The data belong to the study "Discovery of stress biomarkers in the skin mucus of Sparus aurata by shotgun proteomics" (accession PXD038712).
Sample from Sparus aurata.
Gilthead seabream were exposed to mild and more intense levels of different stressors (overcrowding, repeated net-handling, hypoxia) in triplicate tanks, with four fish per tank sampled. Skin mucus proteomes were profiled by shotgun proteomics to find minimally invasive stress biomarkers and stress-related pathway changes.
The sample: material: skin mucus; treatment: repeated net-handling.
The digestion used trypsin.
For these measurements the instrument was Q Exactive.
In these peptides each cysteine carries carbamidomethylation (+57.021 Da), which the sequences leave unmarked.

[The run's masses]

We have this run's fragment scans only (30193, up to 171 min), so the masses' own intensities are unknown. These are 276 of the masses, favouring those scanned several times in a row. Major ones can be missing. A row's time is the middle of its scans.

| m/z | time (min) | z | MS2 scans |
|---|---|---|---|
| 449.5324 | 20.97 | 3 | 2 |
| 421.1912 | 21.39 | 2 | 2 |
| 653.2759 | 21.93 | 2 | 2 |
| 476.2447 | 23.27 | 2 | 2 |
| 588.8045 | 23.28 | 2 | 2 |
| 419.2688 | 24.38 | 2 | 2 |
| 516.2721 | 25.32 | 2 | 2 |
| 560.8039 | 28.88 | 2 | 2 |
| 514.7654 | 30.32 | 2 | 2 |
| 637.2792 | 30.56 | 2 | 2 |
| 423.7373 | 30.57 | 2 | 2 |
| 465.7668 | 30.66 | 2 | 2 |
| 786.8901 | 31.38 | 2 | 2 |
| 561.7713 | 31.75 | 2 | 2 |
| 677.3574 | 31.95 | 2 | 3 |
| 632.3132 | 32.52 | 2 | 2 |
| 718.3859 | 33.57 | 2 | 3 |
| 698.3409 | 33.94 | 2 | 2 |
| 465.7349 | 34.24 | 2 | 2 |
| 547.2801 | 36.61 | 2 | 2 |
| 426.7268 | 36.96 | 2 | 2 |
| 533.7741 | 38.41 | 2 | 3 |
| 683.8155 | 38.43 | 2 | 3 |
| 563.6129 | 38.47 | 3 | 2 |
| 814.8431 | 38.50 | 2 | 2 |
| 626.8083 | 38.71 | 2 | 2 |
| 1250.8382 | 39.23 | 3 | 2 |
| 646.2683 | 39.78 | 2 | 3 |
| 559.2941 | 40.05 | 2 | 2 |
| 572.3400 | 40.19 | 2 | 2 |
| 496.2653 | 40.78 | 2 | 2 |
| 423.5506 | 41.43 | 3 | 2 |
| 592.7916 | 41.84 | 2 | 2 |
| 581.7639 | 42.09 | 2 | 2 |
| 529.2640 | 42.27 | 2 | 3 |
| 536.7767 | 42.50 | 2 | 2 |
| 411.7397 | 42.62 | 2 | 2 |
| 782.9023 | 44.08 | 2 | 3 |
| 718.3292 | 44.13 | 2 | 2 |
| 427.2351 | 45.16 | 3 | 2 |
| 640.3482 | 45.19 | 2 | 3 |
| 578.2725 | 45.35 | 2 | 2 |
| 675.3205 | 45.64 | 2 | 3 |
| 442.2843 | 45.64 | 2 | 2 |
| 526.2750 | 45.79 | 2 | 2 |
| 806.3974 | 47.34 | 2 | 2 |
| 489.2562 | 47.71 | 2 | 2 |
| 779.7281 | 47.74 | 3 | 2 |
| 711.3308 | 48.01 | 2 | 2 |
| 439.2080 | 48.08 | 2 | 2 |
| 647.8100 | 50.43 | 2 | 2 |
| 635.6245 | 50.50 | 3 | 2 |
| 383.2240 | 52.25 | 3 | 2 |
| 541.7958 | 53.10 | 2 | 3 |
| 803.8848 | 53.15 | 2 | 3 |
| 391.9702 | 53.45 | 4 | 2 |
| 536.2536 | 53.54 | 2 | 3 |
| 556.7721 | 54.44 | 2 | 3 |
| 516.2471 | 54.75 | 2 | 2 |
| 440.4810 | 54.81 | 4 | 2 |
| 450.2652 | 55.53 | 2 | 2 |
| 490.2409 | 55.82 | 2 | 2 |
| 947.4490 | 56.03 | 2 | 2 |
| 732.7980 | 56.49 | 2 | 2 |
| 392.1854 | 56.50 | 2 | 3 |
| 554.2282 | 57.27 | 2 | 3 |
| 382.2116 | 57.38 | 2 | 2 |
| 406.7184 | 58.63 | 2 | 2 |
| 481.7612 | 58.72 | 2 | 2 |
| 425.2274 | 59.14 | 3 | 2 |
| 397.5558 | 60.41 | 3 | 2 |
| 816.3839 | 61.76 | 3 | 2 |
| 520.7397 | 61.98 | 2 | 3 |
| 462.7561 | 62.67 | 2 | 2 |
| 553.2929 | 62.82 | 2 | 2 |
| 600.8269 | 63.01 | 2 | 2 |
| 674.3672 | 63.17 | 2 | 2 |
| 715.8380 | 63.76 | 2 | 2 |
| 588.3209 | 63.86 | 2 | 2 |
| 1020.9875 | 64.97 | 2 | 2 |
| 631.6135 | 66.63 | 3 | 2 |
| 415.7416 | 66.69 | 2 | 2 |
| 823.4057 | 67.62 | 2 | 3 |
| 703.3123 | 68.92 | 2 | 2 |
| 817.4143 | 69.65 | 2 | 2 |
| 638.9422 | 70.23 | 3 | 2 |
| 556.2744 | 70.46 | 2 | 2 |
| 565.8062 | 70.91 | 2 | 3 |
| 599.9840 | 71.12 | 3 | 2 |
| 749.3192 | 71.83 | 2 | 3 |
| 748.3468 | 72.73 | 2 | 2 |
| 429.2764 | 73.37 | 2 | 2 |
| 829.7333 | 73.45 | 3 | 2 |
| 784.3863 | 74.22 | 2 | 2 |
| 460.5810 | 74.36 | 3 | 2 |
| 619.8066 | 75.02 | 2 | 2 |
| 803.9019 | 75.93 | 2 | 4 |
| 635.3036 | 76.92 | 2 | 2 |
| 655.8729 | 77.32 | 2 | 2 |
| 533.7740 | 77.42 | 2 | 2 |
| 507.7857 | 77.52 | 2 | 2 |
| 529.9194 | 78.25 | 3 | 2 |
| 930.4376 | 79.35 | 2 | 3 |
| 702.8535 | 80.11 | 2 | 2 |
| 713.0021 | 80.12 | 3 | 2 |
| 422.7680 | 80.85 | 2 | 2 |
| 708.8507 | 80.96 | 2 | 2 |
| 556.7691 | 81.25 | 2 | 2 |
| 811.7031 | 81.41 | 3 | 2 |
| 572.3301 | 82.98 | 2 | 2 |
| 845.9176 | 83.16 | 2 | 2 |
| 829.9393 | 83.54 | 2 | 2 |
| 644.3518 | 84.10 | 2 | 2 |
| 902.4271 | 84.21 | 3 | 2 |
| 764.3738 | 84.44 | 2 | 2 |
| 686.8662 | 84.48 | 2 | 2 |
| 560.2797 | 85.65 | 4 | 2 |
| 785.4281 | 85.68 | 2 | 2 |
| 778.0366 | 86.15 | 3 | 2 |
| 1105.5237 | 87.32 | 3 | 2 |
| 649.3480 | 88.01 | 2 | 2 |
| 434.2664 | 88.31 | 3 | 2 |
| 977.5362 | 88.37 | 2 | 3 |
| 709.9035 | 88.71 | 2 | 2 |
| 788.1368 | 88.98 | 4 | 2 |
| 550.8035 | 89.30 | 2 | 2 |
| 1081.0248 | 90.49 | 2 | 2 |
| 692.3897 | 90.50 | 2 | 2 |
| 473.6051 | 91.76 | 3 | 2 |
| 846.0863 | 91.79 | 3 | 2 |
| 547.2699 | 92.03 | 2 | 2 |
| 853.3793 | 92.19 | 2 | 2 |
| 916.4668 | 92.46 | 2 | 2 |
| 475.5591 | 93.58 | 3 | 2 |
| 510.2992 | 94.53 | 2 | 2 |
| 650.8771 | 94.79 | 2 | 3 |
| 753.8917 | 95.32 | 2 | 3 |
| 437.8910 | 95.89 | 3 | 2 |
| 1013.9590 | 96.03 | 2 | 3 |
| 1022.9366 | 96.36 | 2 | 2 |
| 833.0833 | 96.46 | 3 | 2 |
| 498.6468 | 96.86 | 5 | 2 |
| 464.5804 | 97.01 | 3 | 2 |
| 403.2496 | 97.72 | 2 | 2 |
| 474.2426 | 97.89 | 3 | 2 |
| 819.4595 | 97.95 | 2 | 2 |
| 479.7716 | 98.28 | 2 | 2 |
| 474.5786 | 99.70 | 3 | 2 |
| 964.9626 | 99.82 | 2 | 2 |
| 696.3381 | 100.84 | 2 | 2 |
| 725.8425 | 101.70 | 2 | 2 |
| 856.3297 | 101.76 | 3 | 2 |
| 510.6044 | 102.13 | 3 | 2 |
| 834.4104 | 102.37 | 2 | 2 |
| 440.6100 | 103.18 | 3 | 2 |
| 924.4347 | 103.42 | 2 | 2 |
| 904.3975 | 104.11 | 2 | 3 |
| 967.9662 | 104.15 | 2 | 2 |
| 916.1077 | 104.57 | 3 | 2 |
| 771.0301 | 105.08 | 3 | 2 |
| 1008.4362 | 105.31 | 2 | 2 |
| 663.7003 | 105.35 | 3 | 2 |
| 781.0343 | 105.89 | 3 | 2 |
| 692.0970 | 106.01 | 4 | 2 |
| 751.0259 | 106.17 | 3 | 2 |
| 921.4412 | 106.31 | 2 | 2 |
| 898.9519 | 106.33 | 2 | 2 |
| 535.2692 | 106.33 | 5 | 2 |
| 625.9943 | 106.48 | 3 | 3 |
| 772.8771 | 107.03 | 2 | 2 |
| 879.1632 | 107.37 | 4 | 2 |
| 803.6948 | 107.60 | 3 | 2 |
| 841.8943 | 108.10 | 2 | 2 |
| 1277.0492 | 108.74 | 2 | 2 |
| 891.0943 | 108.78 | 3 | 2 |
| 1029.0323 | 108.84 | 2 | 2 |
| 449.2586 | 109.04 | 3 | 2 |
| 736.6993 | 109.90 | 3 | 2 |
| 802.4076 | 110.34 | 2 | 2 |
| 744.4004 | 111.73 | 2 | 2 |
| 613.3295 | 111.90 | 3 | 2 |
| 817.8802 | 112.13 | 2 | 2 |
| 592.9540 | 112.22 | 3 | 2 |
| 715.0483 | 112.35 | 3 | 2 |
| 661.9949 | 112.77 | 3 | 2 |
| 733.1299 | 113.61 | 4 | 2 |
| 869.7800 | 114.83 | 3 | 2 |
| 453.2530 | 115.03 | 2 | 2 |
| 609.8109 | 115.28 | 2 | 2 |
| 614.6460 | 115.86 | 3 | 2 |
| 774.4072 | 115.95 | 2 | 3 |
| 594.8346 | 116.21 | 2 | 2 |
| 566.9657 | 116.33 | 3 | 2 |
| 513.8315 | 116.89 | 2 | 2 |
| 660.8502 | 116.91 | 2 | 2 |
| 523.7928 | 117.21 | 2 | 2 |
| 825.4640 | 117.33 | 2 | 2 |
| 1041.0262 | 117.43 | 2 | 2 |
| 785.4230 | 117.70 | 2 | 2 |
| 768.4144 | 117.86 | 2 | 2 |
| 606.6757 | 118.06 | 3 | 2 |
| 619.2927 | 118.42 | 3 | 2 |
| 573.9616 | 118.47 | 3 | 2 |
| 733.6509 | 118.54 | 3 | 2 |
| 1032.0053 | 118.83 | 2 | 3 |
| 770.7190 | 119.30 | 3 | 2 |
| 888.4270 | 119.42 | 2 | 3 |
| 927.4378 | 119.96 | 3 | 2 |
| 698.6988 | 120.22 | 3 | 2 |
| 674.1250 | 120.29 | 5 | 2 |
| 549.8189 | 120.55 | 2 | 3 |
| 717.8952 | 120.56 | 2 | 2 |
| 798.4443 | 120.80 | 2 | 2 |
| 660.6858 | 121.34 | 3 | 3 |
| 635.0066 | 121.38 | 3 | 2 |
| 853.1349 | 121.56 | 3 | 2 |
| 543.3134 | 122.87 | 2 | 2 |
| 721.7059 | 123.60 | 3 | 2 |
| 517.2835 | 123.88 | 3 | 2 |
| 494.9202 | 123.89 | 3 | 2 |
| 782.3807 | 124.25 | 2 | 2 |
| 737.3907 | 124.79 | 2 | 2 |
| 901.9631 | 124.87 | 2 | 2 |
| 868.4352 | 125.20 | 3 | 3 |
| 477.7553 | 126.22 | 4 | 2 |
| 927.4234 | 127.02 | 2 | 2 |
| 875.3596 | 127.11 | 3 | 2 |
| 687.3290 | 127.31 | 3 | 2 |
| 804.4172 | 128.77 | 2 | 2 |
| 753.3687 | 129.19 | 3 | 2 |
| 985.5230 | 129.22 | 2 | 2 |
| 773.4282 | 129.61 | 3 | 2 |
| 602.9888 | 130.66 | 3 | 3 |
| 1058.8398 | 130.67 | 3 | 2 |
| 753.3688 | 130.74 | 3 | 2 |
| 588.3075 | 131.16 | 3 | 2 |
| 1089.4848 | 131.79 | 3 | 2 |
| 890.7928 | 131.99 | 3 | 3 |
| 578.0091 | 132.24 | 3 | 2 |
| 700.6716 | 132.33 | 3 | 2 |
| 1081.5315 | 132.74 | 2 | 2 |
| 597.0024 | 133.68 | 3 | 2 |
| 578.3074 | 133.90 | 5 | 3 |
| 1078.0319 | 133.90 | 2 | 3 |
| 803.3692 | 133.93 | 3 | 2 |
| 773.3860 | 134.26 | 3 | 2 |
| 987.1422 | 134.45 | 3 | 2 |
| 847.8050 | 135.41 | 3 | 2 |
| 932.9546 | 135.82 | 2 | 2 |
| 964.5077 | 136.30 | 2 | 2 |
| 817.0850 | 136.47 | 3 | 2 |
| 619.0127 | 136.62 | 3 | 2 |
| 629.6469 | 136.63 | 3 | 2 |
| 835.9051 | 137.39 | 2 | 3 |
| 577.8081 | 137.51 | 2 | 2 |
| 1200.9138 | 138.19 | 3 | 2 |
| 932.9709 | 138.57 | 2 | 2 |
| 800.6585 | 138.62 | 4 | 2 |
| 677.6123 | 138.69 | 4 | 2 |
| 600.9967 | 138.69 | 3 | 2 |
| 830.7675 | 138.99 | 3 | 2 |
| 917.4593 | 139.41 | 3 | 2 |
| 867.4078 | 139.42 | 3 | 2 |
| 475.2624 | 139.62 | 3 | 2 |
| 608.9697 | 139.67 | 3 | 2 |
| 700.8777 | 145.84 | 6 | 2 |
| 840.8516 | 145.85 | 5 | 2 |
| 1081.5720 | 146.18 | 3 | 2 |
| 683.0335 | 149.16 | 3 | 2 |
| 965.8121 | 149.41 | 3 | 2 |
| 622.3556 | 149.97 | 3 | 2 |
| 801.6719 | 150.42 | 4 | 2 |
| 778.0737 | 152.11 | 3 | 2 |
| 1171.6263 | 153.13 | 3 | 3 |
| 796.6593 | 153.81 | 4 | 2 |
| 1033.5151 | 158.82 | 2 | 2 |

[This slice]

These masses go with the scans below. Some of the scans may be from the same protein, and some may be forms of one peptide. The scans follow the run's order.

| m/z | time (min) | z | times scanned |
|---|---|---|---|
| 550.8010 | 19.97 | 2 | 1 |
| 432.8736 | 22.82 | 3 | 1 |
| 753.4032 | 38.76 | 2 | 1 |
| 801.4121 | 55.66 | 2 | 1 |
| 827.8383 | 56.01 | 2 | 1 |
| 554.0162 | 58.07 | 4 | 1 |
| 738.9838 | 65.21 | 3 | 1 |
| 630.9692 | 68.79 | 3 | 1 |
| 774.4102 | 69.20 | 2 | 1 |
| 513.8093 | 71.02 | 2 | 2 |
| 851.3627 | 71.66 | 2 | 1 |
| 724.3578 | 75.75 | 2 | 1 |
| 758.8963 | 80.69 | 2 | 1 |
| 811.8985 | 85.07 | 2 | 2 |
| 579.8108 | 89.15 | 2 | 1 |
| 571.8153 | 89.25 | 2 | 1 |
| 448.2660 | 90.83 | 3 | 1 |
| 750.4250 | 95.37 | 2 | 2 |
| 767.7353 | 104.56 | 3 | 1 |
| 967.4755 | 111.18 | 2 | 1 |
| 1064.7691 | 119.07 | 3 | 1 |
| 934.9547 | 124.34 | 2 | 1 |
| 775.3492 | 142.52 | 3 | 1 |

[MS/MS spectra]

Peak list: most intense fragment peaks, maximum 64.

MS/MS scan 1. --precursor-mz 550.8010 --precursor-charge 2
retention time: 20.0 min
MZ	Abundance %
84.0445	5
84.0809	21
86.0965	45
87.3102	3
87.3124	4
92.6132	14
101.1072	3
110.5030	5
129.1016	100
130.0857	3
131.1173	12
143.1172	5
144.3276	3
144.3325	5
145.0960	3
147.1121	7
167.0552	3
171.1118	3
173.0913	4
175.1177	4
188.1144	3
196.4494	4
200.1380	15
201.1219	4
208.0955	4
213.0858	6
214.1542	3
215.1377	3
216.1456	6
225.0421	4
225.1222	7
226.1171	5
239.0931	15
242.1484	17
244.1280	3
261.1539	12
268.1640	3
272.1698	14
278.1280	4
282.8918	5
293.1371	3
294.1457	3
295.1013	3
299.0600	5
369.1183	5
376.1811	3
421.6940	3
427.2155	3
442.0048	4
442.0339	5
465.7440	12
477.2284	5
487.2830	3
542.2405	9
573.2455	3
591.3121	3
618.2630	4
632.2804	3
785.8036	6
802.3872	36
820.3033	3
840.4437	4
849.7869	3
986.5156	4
Peak annotations:
mz,ion
84.08,Imm-K-17
86.10,Imm-L/I
101.11,Imm-K
129.10,y1-18
130.09,y1-17
143.12,a2
147.11,y1
171.11,b2
244.13,y2-17
261.15,y2
376.18,y3
427.22,internal PDIT
465.74,y8^2
477.23,y4
542.24,internal PDITD
802.39,y7
840.44,b8
Peptide call: VAKPDITDNK (almost certain, 99%)
Source protein: Filamin A (flna, A0A671TL89)

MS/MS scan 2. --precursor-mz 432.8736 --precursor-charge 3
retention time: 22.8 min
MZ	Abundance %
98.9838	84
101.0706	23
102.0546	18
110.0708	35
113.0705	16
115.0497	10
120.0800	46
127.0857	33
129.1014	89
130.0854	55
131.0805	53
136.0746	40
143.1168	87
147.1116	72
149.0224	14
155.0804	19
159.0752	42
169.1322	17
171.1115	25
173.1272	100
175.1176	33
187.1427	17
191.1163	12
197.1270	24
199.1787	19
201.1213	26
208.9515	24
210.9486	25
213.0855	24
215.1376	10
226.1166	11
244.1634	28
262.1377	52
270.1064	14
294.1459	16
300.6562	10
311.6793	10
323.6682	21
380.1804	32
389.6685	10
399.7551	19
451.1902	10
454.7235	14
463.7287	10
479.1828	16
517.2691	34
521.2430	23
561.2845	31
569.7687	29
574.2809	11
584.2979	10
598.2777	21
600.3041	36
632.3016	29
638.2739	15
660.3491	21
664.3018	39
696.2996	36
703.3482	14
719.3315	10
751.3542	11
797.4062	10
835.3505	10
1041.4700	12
Peak annotations:
mz,ion
102.05,Imm-E
110.07,Imm-H
129.10,y1-18
130.09,y1-17
131.08,a2
147.11,y1
159.08,b2
262.14,y2
270.11,internal GPD
380.18,y10^3
454.72,y8-18^2
463.73,y8^2
479.18,internal PDEH
521.24,y9^2
561.28,y5
569.77,y10^2
598.28,y11^2
660.35,y6
797.41,y7
1041.47,y9
Peptide call: TGPDEHVEAVDK (almost certain, 99%)
Source protein: Alanyl-tRNA synthetase domain containing 1 (AARSD1, A0A671U1Q3)

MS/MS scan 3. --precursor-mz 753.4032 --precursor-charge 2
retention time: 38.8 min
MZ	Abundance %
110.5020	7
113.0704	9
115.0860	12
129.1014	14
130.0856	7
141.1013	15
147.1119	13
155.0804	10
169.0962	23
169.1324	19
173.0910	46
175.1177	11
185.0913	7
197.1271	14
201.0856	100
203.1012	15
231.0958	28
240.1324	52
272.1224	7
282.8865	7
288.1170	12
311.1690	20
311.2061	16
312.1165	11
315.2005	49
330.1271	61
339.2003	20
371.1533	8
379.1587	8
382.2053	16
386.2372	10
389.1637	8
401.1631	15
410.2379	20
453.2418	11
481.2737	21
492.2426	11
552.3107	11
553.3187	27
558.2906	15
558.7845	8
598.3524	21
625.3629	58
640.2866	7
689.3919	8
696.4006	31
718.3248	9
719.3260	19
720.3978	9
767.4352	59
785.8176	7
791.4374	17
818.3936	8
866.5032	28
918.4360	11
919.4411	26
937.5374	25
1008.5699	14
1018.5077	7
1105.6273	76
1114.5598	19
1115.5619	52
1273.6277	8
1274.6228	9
Peak annotations:
mz,ion
129.10,y1-18
130.09,y1-17
141.10,internal AP-28
147.11,y1
169.10,internal AP
173.09,a2
201.09,b2
240.13,internal APA
311.17,internal APAA
312.12,b3-18
315.20,y3
330.13,b3
339.20,internal PAAV
386.24,y4
401.16,b4
410.24,internal PAAVA
481.27,internal PAAVAA
553.32,y13^2
625.36,y7
640.29,b7
696.40,y8
767.44,y9
866.50,y10
937.54,y11
1008.57,y12
1105.63,y13
Peptide call: AEEAPAAVAAPAAAPAK (almost certain, 99%)
Source protein: Histone H1 (A0A671WRX3)

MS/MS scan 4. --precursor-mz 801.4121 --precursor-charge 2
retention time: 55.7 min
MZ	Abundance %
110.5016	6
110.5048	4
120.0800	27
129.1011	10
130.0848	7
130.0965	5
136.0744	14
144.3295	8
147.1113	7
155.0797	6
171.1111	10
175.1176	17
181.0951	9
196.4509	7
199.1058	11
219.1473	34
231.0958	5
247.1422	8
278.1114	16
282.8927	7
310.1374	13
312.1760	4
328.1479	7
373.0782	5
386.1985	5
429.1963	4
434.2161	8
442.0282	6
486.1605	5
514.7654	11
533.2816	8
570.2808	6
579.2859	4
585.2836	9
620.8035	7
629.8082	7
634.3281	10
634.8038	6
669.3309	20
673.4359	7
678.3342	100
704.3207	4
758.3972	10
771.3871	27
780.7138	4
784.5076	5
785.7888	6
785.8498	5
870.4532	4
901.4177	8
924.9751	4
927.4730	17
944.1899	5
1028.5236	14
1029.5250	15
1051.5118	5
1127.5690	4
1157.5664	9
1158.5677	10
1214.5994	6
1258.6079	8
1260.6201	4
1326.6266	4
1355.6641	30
Peak annotations:
mz,ion
120.08,Imm-F
171.11,internal PT-28
175.12,y1
181.10,internal PT-18
199.11,internal PT
219.15,a2
231.10,internal TE
247.14,b2
310.14,internal PTE-18
328.15,internal PTE
429.20,internal PTET
434.22,y3
514.77,y9^2
533.28,y4
570.28,y10-18^2
579.29,y10^2
585.28,internal PTETGV
620.80,y11-18^2
629.81,y11^2
634.33,y5
669.33,y12-18^2
678.33,y12^2
771.39,y6
870.45,y7
927.47,y8
1028.52,y9
1029.53,y9 13C
1051.51,b10-18
1157.57,y10
1158.57,y10 13C
1258.61,y11
1355.66,y12
Peptide call: FVPTETGVHTVCVR (almost certain, 99%)
Source protein: Filamin A (flna, A0A671TL89)

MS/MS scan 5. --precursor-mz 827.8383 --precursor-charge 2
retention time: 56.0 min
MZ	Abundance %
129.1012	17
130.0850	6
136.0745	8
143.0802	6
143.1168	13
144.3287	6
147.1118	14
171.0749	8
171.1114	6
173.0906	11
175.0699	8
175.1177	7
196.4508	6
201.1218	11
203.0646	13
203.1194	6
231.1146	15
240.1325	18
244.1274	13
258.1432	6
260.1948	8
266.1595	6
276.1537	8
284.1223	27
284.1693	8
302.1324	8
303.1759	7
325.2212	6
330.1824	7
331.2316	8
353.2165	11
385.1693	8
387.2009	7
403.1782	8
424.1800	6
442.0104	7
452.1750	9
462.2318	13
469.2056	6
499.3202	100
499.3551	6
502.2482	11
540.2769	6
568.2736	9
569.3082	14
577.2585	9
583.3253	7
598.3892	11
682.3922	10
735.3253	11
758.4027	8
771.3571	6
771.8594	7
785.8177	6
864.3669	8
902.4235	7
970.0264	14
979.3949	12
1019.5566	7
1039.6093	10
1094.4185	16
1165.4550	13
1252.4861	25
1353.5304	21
Peak annotations:
mz,ion
129.10,y1-18
130.09,y1-17
147.11,y1
175.07,a2
203.06,b2
258.14,y2-18
276.15,y2
284.12,b3-18
302.13,b3
385.17,b4-18
403.18,b4
462.23,y3
577.26,y4
735.33,y6
864.37,y7
979.39,y8
1094.42,y9
1165.46,y10
1252.49,y11
1353.53,y12
Peptide call: DSVTSADDESADWEK (almost certain, 99%)
Source protein: Synapse-associated protein 1 (SYAP1, A0A671TFG9)

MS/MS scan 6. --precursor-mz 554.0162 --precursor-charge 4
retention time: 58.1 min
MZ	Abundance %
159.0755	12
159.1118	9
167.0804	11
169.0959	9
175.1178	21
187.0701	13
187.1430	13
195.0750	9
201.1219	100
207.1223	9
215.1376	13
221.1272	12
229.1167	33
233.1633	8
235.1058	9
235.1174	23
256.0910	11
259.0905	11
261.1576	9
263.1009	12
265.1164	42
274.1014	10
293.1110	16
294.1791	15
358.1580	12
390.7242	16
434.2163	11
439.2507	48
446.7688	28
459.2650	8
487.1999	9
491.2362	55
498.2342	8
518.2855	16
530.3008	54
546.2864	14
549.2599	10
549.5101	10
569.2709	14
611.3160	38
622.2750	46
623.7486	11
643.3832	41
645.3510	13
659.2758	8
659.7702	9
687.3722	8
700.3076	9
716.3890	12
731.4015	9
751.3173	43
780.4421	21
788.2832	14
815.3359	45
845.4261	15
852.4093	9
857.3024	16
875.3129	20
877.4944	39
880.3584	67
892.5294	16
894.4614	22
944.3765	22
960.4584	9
Peak annotations: no ion series assigned
Peptide call: unassigned

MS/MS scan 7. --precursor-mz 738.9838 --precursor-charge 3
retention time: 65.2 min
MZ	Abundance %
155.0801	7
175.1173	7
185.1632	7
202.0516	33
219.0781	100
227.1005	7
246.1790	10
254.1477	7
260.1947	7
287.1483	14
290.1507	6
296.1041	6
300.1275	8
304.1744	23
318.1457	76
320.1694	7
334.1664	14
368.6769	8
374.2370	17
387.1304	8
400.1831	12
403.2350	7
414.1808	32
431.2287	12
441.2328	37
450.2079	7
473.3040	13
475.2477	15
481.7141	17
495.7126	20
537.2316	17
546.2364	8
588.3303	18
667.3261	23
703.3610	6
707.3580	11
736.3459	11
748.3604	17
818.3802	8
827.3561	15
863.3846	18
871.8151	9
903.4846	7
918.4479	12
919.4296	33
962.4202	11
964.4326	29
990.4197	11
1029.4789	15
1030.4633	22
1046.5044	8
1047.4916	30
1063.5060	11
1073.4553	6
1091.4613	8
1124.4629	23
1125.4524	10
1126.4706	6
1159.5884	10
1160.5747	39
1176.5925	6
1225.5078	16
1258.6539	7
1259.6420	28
Peak annotations:
mz,ion
260.19,y2
287.15,b2-17
304.17,b2
334.17,b5^2
374.24,y3
387.13,internal PEC
414.18,b6^2
441.23,b3
473.30,y4
495.71,b7^2
537.23,b8-18^2
546.24,b8^2
588.33,y5
667.33,b5
748.36,y6
827.36,b6
863.38,y7
871.82,b13^2
962.42,a7
964.43,y8
990.42,b7
1073.46,b8-18
1091.46,b8
1124.46,y9
1225.51,y10
Peptide call: FRHPECYTCTDCDVNLK (almost certain, 99%)
Source protein: PDZ and LIM domain 1 (elfin) (PDLIM1, A0A671XU00)

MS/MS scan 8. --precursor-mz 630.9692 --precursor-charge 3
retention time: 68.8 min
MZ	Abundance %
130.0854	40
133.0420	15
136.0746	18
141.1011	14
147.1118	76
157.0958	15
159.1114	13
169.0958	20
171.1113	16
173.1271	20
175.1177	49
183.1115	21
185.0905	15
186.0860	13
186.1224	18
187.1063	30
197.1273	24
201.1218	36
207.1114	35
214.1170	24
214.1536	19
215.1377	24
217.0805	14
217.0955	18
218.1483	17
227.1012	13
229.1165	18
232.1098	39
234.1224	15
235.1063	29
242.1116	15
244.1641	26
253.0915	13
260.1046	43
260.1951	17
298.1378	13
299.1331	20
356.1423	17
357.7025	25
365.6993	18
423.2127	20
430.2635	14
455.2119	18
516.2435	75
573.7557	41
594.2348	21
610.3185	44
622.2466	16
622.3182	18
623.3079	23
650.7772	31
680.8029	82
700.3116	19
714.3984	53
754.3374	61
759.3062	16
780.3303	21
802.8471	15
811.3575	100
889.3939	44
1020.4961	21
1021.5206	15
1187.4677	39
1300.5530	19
Peak annotations:
mz,ion
171.11,b2
175.12,y1
365.70,y7^2
423.21,y8^2
516.24,y10^2
573.76,y11^2
680.80,y13^2
754.34,y14^2
802.85,y15-17^2
811.36,y15^2
889.39,y17^2
Peptide call: LGVNFVDDGEDRSSPAGR (almost certain, 99%)
Source protein: RNA binding motif protein 45 (RBM45, A0A671VN92)
Probably mixed in: FSVCVLGDQQHCDEAK, charge 3, m/z 631.61; its peaks: y1 147.11, y2 218.15, b2 235.11, y5 622.25, y6 759.31, y10 1187.47, y11 1300.55

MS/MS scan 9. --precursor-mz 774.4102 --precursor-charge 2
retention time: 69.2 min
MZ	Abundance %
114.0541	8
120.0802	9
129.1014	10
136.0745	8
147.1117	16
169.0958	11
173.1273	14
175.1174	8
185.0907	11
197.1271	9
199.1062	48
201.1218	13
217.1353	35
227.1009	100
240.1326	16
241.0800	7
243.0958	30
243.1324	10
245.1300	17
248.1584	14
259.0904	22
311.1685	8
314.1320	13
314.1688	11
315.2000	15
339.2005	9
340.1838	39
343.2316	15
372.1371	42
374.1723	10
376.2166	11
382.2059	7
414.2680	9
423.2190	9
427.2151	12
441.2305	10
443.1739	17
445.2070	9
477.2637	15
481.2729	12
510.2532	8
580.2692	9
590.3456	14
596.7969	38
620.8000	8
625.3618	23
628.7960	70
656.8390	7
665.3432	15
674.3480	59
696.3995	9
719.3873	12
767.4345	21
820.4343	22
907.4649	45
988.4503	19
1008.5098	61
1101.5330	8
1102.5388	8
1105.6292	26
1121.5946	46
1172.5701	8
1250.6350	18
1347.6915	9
Relative to scan 3, this peptide measures about 42.01 Da heavier. Recurring here: that scan's y1, y3, y7, y8, y9 and y13. Shifted by that mass: that scan's b2 to 243.10, b3 to 372.14, b4 to 443.17.
Peak annotations:
mz,ion
114.05,b1
129.10,y1-18
147.11,y1
201.12,y2-17
243.10,b2
315.20,y3
372.14,b3
443.17,b4
625.36,y7
696.40,y8
767.43,y9
1105.63,y13
Peptide call: (ac)-AEEAPAAVAAPAAAPAK (almost certain, 99%)
Source protein: Histone H1 (A0A671WRX3)

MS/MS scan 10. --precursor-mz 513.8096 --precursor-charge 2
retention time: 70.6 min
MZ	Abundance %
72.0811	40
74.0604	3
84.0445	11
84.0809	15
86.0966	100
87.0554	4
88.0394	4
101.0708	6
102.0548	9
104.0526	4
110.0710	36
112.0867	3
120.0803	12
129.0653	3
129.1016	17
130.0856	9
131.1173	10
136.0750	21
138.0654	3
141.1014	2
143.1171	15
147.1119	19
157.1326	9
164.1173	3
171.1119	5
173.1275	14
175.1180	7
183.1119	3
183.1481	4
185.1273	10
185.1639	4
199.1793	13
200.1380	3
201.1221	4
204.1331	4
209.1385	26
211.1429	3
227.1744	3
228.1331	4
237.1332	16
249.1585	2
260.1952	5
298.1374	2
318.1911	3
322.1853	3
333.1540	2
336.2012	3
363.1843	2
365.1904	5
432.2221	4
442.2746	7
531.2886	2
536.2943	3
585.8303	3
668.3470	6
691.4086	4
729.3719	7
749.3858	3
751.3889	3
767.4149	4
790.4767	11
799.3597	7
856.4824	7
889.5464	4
Peak annotations:
mz,ion
72.08,Imm-V
84.04,Imm-Q-17
84.08,Imm-K-17
86.10,Imm-L/I
101.07,Imm-Q
110.07,Imm-H
120.08,Imm-F
129.10,y1-18
130.09,y1-17
147.11,y1
200.14,internal QV-28
209.14,a2
228.13,internal QV
237.13,b2
260.20,y2
318.19,b3-18
333.15,internal FGQ
336.20,b3
432.22,internal VFGQ
668.35,b6
691.41,y6
767.41,b7
790.48,y7
889.55,y8
Peptide call: HVVFGQVLK (almost certain, 99%)
Source protein: Peptidyl-prolyl cis-trans isomerase D (PPID, A0A671VPQ7)

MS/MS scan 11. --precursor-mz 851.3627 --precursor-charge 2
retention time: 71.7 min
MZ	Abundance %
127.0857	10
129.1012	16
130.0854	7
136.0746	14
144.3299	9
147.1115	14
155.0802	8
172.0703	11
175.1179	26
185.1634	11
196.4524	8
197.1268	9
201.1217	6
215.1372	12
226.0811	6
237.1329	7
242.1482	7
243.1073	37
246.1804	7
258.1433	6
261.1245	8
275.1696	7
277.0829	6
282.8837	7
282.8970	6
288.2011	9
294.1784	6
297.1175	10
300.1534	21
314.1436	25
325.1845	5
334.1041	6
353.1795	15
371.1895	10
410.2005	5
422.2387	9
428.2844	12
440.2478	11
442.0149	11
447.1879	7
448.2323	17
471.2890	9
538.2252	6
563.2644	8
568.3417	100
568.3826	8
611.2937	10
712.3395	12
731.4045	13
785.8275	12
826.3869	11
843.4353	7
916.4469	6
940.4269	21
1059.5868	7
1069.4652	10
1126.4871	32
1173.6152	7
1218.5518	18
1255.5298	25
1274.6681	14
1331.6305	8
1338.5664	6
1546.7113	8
Peak annotations:
mz,ion
136.07,Imm-Y
175.12,y1
288.20,y2
300.15,b3
334.10,internal M(ox)EG
447.19,b4
448.23,y3
611.29,y4
712.34,y5
826.39,y6
940.43,y7
1069.47,y8
1126.49,y9
1255.53,y10
1338.57,y11-64
Peptide call: ADIM(ox)EGENNTYCIR (almost certain, 99%)
Source protein: Filamin A (flna, A0A671TL89)
Probably mixed in: NGAALTNSIQYPPVQK, charge 2, m/z 850.95; its peaks: y1 147.11, b2 172.07, b3 243.11, y2 275.17, b4 314.14, y4 471.29, y5 568.34, y6 731.40, y10 1173.62, y11 1274.67

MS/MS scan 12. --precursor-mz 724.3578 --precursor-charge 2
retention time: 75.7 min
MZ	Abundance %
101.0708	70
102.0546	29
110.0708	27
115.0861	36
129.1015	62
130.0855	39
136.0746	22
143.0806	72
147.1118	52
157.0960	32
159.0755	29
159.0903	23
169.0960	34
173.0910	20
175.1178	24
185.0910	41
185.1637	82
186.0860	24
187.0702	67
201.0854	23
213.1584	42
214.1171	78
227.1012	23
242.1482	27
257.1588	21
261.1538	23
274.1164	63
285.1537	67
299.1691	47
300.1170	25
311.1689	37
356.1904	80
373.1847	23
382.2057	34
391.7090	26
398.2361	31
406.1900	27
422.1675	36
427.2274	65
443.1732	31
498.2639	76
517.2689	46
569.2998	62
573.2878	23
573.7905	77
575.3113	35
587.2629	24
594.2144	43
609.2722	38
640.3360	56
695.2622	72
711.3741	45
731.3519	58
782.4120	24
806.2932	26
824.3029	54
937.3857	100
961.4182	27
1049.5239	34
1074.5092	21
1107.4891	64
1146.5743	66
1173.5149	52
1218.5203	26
Peak annotations:
mz,ion
101.07,Imm-Q
102.05,Imm-E
129.10,y1-18
130.09,y1-17
147.11,y1
185.16,a2
213.16,b2
299.17,internal LQG
398.24,b4
422.17,y3
594.21,y5
609.27,y11-18^2
695.26,y6
806.29,y7-18
824.30,y7
937.39,y8
1107.49,y10
1218.52,y11-17
Peptide call: VLQGILETGDCDK (almost certain, 99%)
Source protein: PDZ and LIM domain 1 (elfin) (PDLIM1, A0A671XU00)

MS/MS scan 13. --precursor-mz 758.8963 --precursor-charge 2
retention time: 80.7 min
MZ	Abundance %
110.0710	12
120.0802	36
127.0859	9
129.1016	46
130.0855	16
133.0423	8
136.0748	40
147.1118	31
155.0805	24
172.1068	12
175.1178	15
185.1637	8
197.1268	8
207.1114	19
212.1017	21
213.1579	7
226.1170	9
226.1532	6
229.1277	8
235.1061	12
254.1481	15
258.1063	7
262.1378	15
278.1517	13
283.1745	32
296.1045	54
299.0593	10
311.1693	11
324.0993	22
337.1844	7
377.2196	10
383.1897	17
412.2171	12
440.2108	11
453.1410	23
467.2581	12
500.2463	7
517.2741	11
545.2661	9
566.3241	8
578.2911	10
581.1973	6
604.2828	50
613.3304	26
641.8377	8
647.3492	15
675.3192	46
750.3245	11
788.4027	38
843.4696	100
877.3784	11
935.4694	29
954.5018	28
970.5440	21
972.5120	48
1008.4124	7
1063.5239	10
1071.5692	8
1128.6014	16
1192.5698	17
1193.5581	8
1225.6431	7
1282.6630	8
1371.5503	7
Peak annotations:
mz,ion
129.10,y1-18
130.09,y1-17
136.07,Imm-Y
147.11,y1
207.11,a2
212.10,internal GPG
235.11,b2
254.15,internal PGV
278.15,y2
311.17,internal GPGV
377.22,y3
383.19,internal PGVE
467.26,internal PVGNV
517.27,a6
545.27,b6
566.32,internal PVGNVV
613.33,y12^2
641.84,y13^2
647.35,y6
843.47,y8
954.50,y9-18
972.51,y9
1071.57,y10
1128.60,y11
1225.64,y12
1282.66,y13
Peptide call: AYGPGVEPVGNVVMK (almost certain, 99%)
Source protein: Filamin A (flna, A0A671TL89)
Probably mixed in: CYEQFLAPTCAR, charge 2, m/z 758.34; its peaks: y1 175.12, b2 324.10, b3 453.14, b4 581.20, y5 604.28, y6 675.32, y7 788.40, y8 935.47, y9 1063.52, y10 1192.57

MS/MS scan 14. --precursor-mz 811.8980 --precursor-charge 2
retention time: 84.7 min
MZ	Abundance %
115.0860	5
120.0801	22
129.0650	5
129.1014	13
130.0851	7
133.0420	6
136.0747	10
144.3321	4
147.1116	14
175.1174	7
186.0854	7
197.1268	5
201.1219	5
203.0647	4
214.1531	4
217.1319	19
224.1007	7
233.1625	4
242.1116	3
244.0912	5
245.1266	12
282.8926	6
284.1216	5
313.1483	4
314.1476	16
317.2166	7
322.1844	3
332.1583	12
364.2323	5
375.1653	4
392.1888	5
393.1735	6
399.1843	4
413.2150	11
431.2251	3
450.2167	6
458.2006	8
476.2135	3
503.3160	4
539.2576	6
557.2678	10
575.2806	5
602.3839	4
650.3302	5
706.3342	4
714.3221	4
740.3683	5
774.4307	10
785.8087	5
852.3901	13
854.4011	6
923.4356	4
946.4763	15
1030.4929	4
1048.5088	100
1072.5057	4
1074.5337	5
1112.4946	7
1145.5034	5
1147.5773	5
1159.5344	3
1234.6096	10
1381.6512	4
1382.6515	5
Peak annotations:
mz,ion
120.08,Imm-F
129.10,y1-18
130.09,y1-17
147.11,y1
197.13,internal VP
201.12,internal TV
203.06,internal SD
217.13,internal PF-28
224.10,b3-18
242.11,b3
245.13,internal PF
314.15,internal SPF-18
332.16,internal SPF
399.18,internal PVSD
431.23,internal PFSV
450.22,y4
458.20,b5-18
476.21,b5
557.27,b6-18
575.28,b6
650.33,y6
852.39,y8
1030.49,y10-18
1048.51,y10
1147.58,y11
1234.61,y12
Peptide call: GSPFSVPVSDTVDSTK (almost certain, 99%)
Source protein: Filamin A (flna, A0A671TL89)

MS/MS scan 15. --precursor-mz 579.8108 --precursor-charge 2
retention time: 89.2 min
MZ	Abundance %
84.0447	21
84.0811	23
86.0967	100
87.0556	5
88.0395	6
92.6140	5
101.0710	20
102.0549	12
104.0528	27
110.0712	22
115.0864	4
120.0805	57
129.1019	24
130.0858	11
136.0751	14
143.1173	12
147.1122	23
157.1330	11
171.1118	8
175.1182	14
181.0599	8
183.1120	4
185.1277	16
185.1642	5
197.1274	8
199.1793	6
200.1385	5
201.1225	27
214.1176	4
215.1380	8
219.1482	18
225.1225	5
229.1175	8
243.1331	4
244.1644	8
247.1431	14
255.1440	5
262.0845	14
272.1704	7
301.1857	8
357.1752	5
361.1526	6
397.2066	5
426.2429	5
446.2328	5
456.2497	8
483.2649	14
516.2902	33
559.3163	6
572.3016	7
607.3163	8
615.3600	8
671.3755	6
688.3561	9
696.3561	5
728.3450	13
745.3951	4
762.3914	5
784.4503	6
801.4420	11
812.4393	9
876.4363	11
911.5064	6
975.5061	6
Peak annotations:
mz,ion
84.08,Imm-K-17
86.10,Imm-L/I
87.06,a1
88.04,Imm-D
104.05,Imm-M
129.10,y1-18
130.09,y1-17
147.11,y1
244.16,y2
262.08,b2
301.19,y3
572.30,y6
671.38,y7
784.45,y8
Peptide call: NM(ox)LLVGVDGPK (almost certain, 99%)
Source protein: Filamin A (flna, A0A671TL89)

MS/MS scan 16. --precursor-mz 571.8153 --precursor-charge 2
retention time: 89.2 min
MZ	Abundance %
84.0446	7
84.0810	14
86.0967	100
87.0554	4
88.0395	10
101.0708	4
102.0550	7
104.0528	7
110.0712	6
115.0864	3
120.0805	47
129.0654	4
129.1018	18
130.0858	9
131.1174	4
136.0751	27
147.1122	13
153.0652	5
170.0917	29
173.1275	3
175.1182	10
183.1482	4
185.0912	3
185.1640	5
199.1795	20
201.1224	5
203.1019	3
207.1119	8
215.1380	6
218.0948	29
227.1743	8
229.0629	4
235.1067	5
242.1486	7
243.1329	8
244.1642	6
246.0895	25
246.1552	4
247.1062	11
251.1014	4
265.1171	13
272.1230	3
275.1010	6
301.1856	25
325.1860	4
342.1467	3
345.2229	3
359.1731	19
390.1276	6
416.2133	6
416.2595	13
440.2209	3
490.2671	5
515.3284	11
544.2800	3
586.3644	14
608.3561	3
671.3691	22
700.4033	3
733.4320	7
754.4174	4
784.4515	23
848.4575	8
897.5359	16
Against scan 15, the neutral mass is about 15.99 Da lighter. Shared peaks include that scan's y1, y2, y3, y7 and y8. Moved by the same mass: scan 15's b2 to 246.09.
Peak annotations:
mz,ion
84.08,Imm-K-17
86.10,Imm-L/I
87.06,a1
88.04,Imm-D
104.05,Imm-M
129.10,y1-18
130.09,y1-17
147.11,y1
199.18,internal LL-28
218.09,a2
227.17,internal LL
229.06,b2-17
244.16,y2
246.09,b2
272.12,internal GVD
301.19,y3
342.15,b3-17
359.17,b3
416.21,y4
671.37,y7
784.45,y8
897.54,y9
Peptide call: NMLLVGVDGPK (almost certain, 99%)
Source protein: Filamin A (flna, A0A671TL89)
Probably mixed in: EYDFAVAVAR, charge 2, m/z 570.79; its peaks: y1 175.12, y2 246.16, y3 345.22, y4 416.26, y5 515.33, y6 586.36, y7 733.43, y8 848.46

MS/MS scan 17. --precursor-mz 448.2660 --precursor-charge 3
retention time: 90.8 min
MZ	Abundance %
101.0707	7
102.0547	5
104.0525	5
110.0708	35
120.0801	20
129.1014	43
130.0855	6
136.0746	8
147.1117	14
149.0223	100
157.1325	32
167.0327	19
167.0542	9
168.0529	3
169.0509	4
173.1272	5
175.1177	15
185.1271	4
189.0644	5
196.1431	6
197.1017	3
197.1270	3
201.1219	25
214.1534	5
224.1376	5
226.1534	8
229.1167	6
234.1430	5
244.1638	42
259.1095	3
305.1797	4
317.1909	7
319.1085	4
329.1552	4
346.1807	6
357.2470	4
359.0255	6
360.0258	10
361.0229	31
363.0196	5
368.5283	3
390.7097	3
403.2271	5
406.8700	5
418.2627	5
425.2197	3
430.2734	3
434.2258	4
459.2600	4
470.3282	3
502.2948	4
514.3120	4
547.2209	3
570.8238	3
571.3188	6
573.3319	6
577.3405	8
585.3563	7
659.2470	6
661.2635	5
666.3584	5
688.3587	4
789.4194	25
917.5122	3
Peak annotations:
mz,ion
101.07,Imm-Q
120.08,Imm-F
157.13,a2
175.12,y1
185.13,b2
317.19,y3
430.27,y4
459.26,y8^2
570.82,y10-18^2
571.32,y10-17^2
577.34,y5
789.42,y7
917.51,y8
Peptide call: AIQLKPDFLAAR (almost certain, 99%)
Source protein: DnaJ homolog subfamily C member 3 (dnajc3b, A0A671UVA5)

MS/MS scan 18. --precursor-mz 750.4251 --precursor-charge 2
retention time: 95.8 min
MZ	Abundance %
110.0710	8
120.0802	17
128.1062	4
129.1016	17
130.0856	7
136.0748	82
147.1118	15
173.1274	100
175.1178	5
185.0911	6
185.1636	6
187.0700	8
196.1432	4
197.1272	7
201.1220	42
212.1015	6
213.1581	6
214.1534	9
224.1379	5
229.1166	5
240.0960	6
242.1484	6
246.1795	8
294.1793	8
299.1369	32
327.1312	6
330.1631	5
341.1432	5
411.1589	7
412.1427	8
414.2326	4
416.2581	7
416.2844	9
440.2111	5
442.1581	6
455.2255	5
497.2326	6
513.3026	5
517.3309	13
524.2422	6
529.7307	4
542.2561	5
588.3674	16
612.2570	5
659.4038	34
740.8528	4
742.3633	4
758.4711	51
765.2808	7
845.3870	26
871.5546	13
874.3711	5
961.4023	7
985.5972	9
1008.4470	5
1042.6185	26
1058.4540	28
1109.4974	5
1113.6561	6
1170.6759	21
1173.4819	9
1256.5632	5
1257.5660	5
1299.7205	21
Peak annotations:
mz,ion
129.10,y1-18
130.09,y1-17
147.11,y1
173.13,a2
185.16,internal IV-28
187.07,internal EG
201.12,b2
213.16,internal IV
229.12,internal VE
242.15,internal VAA
246.18,y2
330.16,b3
416.28,y4
440.21,b5-18
497.23,b6-18
513.30,y11-17^2
517.33,y5
588.37,y6
612.26,b7-17
659.40,y7
742.36,b8
758.47,y8
871.55,y9
985.60,y10
1042.62,y11
1113.66,y12
1170.68,y13
1299.72,y14
Peptide call: TVEGAGNIVAATGLVK (almost certain, 99%)
Source protein: Alpha-synuclein-like (LOC115593266, A0A671VE22)
Probably mixed in: YYDPSTCGFDFK, charge 2, m/z 750.31; its peaks: y2 294.18, b2 327.13, b3 442.16, y7 874.37, y8 961.40, y9 1058.45, y10 1173.48

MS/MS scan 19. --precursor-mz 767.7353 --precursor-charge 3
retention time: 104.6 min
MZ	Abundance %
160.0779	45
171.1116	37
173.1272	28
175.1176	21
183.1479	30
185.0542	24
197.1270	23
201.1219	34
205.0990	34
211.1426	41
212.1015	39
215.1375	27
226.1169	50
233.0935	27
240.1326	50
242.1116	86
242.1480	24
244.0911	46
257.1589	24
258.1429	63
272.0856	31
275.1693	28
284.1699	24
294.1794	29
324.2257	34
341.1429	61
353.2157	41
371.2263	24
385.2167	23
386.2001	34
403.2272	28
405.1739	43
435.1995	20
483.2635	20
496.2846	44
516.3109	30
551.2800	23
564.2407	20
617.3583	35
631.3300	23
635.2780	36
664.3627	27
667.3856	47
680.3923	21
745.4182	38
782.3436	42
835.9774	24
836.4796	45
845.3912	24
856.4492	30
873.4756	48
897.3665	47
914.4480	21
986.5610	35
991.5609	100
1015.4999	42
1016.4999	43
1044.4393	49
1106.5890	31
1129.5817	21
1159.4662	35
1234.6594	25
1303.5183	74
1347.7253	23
Peak annotations:
mz,ion
185.05,b2-18
272.09,b3-18
284.17,y2
483.26,y4
496.28,y9^2
667.39,y6
835.98,y15^2
836.48,y15^2 13C
991.56,y9
1106.59,y10
1347.73,y12
Peptide call: DSSPNEPIILQDPQVALAQHK as its M+1 isotope (highly likely, 90%)
Source protein: Ankyrin repeat and KH domain containing 1 (ANKHD1, A0A671UQ83)

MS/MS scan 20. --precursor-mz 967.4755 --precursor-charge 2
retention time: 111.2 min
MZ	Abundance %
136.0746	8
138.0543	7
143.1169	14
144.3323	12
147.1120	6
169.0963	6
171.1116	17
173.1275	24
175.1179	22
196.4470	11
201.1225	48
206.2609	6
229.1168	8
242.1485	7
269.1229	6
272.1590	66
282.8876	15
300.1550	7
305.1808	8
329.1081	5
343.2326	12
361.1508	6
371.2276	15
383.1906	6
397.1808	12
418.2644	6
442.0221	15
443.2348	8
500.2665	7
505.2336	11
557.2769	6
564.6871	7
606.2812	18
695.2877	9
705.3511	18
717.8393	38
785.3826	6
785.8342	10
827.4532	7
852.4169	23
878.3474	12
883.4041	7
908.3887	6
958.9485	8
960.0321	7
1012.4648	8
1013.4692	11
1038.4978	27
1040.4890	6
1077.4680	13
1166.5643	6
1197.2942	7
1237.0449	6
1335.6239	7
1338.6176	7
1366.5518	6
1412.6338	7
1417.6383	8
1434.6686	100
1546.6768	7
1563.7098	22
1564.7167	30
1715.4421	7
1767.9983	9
Peak annotations:
mz,ion
143.12,internal AV-28
171.11,internal AV
173.13,a2
175.12,y1
201.12,b2
229.12,internal VE
269.12,internal PGN
272.16,b3
300.16,internal AVE
343.23,a4
371.23,b4
383.19,internal VEPG
397.18,internal PGNQ
500.27,b5
505.23,y5
606.28,y6
705.35,y7
717.84,y13^2
852.42,y8
958.95,precursor-17^2
1038.50,y9
1417.64,y13-17
1434.67,y13
1546.68,y14-17
1563.71,y14
1564.72,y14 13C
Peptide call: SIAVEPGNQWFVTGSADR (almost certain, 99%)
Source protein: Pleiotropic regulator 1 (PLRG1, A0A671XIP9)

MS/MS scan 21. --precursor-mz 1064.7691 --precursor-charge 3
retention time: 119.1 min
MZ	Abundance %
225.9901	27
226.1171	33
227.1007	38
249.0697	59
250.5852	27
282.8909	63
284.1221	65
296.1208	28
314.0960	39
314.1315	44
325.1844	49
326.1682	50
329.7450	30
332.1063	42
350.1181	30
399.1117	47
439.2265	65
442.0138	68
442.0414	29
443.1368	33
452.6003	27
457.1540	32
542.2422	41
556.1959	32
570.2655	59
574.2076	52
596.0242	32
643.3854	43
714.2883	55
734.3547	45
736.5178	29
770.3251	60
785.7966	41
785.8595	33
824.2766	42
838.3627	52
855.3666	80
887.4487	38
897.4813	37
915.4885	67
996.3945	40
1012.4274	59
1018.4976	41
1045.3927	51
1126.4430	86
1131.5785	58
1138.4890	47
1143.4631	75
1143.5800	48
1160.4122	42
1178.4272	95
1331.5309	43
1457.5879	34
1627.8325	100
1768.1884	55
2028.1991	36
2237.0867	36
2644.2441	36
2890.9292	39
Peak annotations:
mz,ion
249.07,y2
284.12,internal DPA
296.12,internal PES-18
314.13,internal PES
325.18,internal PVQ
332.11,y3-18
350.12,y3
399.11,b4-17
439.23,internal PVQN
556.20,b6-18
570.27,internal PVQNM
574.21,b6
770.33,b8
824.28,y7
1012.43,b10
1126.44,b11-17
1143.46,b11
1160.41,y11-18
1178.43,y11
Peptide call: QGDDASPVQNMPESP(ox)IDTDPADATEEDTDD as its M+1 isotope (about even, 45%) or QGDDASPVQNMP(ox)ESPIDTDPADATEEDTDD as its M+1 isotope (about even, 40%)
These differ only in where the modification sits.
Source protein: Alpha-synuclein-like (LOC115593266, A0A671VE22)

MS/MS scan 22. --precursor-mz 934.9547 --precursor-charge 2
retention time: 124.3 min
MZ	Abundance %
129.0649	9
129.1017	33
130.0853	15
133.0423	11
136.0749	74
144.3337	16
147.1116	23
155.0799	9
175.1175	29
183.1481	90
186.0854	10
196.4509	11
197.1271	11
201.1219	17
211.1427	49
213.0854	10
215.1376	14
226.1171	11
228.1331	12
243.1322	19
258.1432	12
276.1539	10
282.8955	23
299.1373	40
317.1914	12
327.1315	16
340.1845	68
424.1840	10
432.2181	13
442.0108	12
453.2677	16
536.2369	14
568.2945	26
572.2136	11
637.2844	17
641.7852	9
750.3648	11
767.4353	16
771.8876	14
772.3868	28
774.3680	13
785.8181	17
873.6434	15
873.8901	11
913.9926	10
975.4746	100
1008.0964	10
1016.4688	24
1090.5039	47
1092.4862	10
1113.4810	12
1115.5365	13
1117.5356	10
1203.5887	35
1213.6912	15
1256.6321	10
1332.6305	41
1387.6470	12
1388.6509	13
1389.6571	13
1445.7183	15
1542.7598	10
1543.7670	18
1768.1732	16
Peak annotations:
mz,ion
129.10,y1-18
130.09,y1-17
136.07,Imm-Y
147.11,y1
258.14,y2-18
276.15,y2
299.14,a2
327.13,b2
340.18,internal PIE
424.18,b3
453.27,internal PIEI
536.24,y4
568.29,internal PIEID
637.28,y5
750.36,y6
771.89,y13^2
975.47,y8
1090.50,y9
1203.59,y10
1332.63,y11
1445.72,y12
1542.76,y13
1543.77,y13 13C
Peptide call: YYPIEIDPQLTMEEK (almost certain, 99%)
Source protein: a variant or close relative of 5'-nucleotidase (NT5C3B, A0A671XPD1)
Probably mixed in: QHNTFENDIQALSGQVNQVQDDAAR, charge 3, m/z 933.44; its peaks: y1 175.12, y3 317.19, y4 432.22, y7 774.37, y9 1016.47, y10 1115.54, y13 1387.65

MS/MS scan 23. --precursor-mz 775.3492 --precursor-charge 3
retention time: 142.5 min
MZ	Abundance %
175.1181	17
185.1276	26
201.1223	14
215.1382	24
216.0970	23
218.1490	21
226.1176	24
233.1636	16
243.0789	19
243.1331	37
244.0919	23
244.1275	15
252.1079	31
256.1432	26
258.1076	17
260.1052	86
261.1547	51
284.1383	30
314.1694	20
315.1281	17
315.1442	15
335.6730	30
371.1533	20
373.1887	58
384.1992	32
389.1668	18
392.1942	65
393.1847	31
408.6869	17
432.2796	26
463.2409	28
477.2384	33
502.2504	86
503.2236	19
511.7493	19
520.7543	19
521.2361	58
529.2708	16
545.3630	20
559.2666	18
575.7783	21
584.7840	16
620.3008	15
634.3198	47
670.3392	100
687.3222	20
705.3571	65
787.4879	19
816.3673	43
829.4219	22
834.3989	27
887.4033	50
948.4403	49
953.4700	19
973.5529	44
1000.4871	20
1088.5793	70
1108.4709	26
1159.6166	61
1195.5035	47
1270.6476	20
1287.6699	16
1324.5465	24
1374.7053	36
Peak annotations:
mz,ion
243.08,b2-17
244.13,y2-17
260.11,b2
261.15,y2
314.17,internal EAL
315.13,internal NEA
373.19,b3
392.19,y3
503.22,y4-18
521.24,y4
559.27,b4
634.32,y5
687.32,b5
705.36,y6
816.37,b6
834.40,y7
887.40,b7
948.44,y8
1000.49,b8
1108.47,y9
1195.50,y10
1324.55,y11
Peptide call: MQLWQEALESCNEALEMNK (almost certain, 99%)
Source protein: Peptidyl-prolyl cis-trans isomerase D (PPID, A0A671VPQ7)

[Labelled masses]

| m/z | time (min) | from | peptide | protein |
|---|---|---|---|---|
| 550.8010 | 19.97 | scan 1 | VAKPDITDNK | flna |
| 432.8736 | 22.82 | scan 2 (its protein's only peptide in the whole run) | TGPDEHVEAVDK | AARSD1 (rests on one peptide) |
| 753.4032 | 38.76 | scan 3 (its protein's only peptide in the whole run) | AEEAPAAVAAPAAAPAK | Histone H1 (A0A671WRX3) (rests on one peptide) |
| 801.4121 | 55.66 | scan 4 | FVPTETGVHTVCVR | flna |
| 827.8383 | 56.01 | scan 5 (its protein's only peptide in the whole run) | DSVTSADDESADWEK | SYAP1 (rests on one peptide) |
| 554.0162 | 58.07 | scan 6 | unlabelled | - |
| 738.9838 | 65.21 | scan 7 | FRHPECYTCTDCDVNLK | PDLIM1 |
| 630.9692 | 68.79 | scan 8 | LGVNFVDDGEDRSSPAGR | RBM45 |
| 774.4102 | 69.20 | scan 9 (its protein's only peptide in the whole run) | (ac)-AEEAPAAVAAPAAAPAK | Histone H1 (A0A671WRX3) (rests on one peptide) |
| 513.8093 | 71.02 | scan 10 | HVVFGQVLK | PPID |
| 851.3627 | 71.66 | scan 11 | ADIM(ox)EGENNTYCIR | flna |
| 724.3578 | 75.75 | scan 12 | VLQGILETGDCDK | PDLIM1 |
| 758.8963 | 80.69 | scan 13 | AYGPGVEPVGNVVMK | flna |
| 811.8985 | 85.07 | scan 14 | GSPFSVPVSDTVDSTK | flna |
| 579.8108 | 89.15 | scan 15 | NM(ox)LLVGVDGPK | flna |
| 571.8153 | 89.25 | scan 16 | NMLLVGVDGPK | flna |
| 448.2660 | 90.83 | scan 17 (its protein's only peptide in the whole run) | AIQLKPDFLAAR | dnajc3b (rests on one peptide) |
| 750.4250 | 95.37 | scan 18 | TVEGAGNIVAATGLVK | Alpha-synuclein-like (A0A671VE22) |
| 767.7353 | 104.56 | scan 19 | DSSPNEPIILQDPQVALAQHK as its M+1 isotope | ANKHD1 |
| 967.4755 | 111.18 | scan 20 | SIAVEPGNQWFVTGSADR | PLRG1 |
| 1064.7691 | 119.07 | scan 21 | QGDDASPVQNMPESP(ox)IDTDPADATEEDTDD as its M+1 isotope (site uncertain) | Alpha-synuclein-like (A0A671VE22) |
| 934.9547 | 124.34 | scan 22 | YYPIEIDPQLTMEEK | a variant or close relative of NT5C3B |
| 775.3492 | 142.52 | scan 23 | MQLWQEALESCNEALEMNK | PPID |

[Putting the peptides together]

- Scans 1, 4, 11, 13, 14, 15 and 16: 6 peptides of Filamin A (flna, A0A671TL89). These scans cover residues 286-300, 1368-1383, 1732-1741, 2105-2132 and 2503-2513 of its 2561 residues.
- Scans 7 and 12: 2 peptides of PDZ and LIM domain 1 (elfin) (PDLIM1, A0A671XU00). These scans cover residues 214-226 and 271-287 of its 322 residues.
- Scans 10 and 23: 2 peptides of Peptidyl-prolyl cis-trans isomerase D (PPID, A0A671VPQ7). These scans cover residues 146-154 and 286-304 of its 372 residues.
- Scans 18 and 21: 2 peptides of Alpha-synuclein-like (LOC115593266, A0A671VE22). These scans cover residues 77-92 and 98-127 of its 127 residues.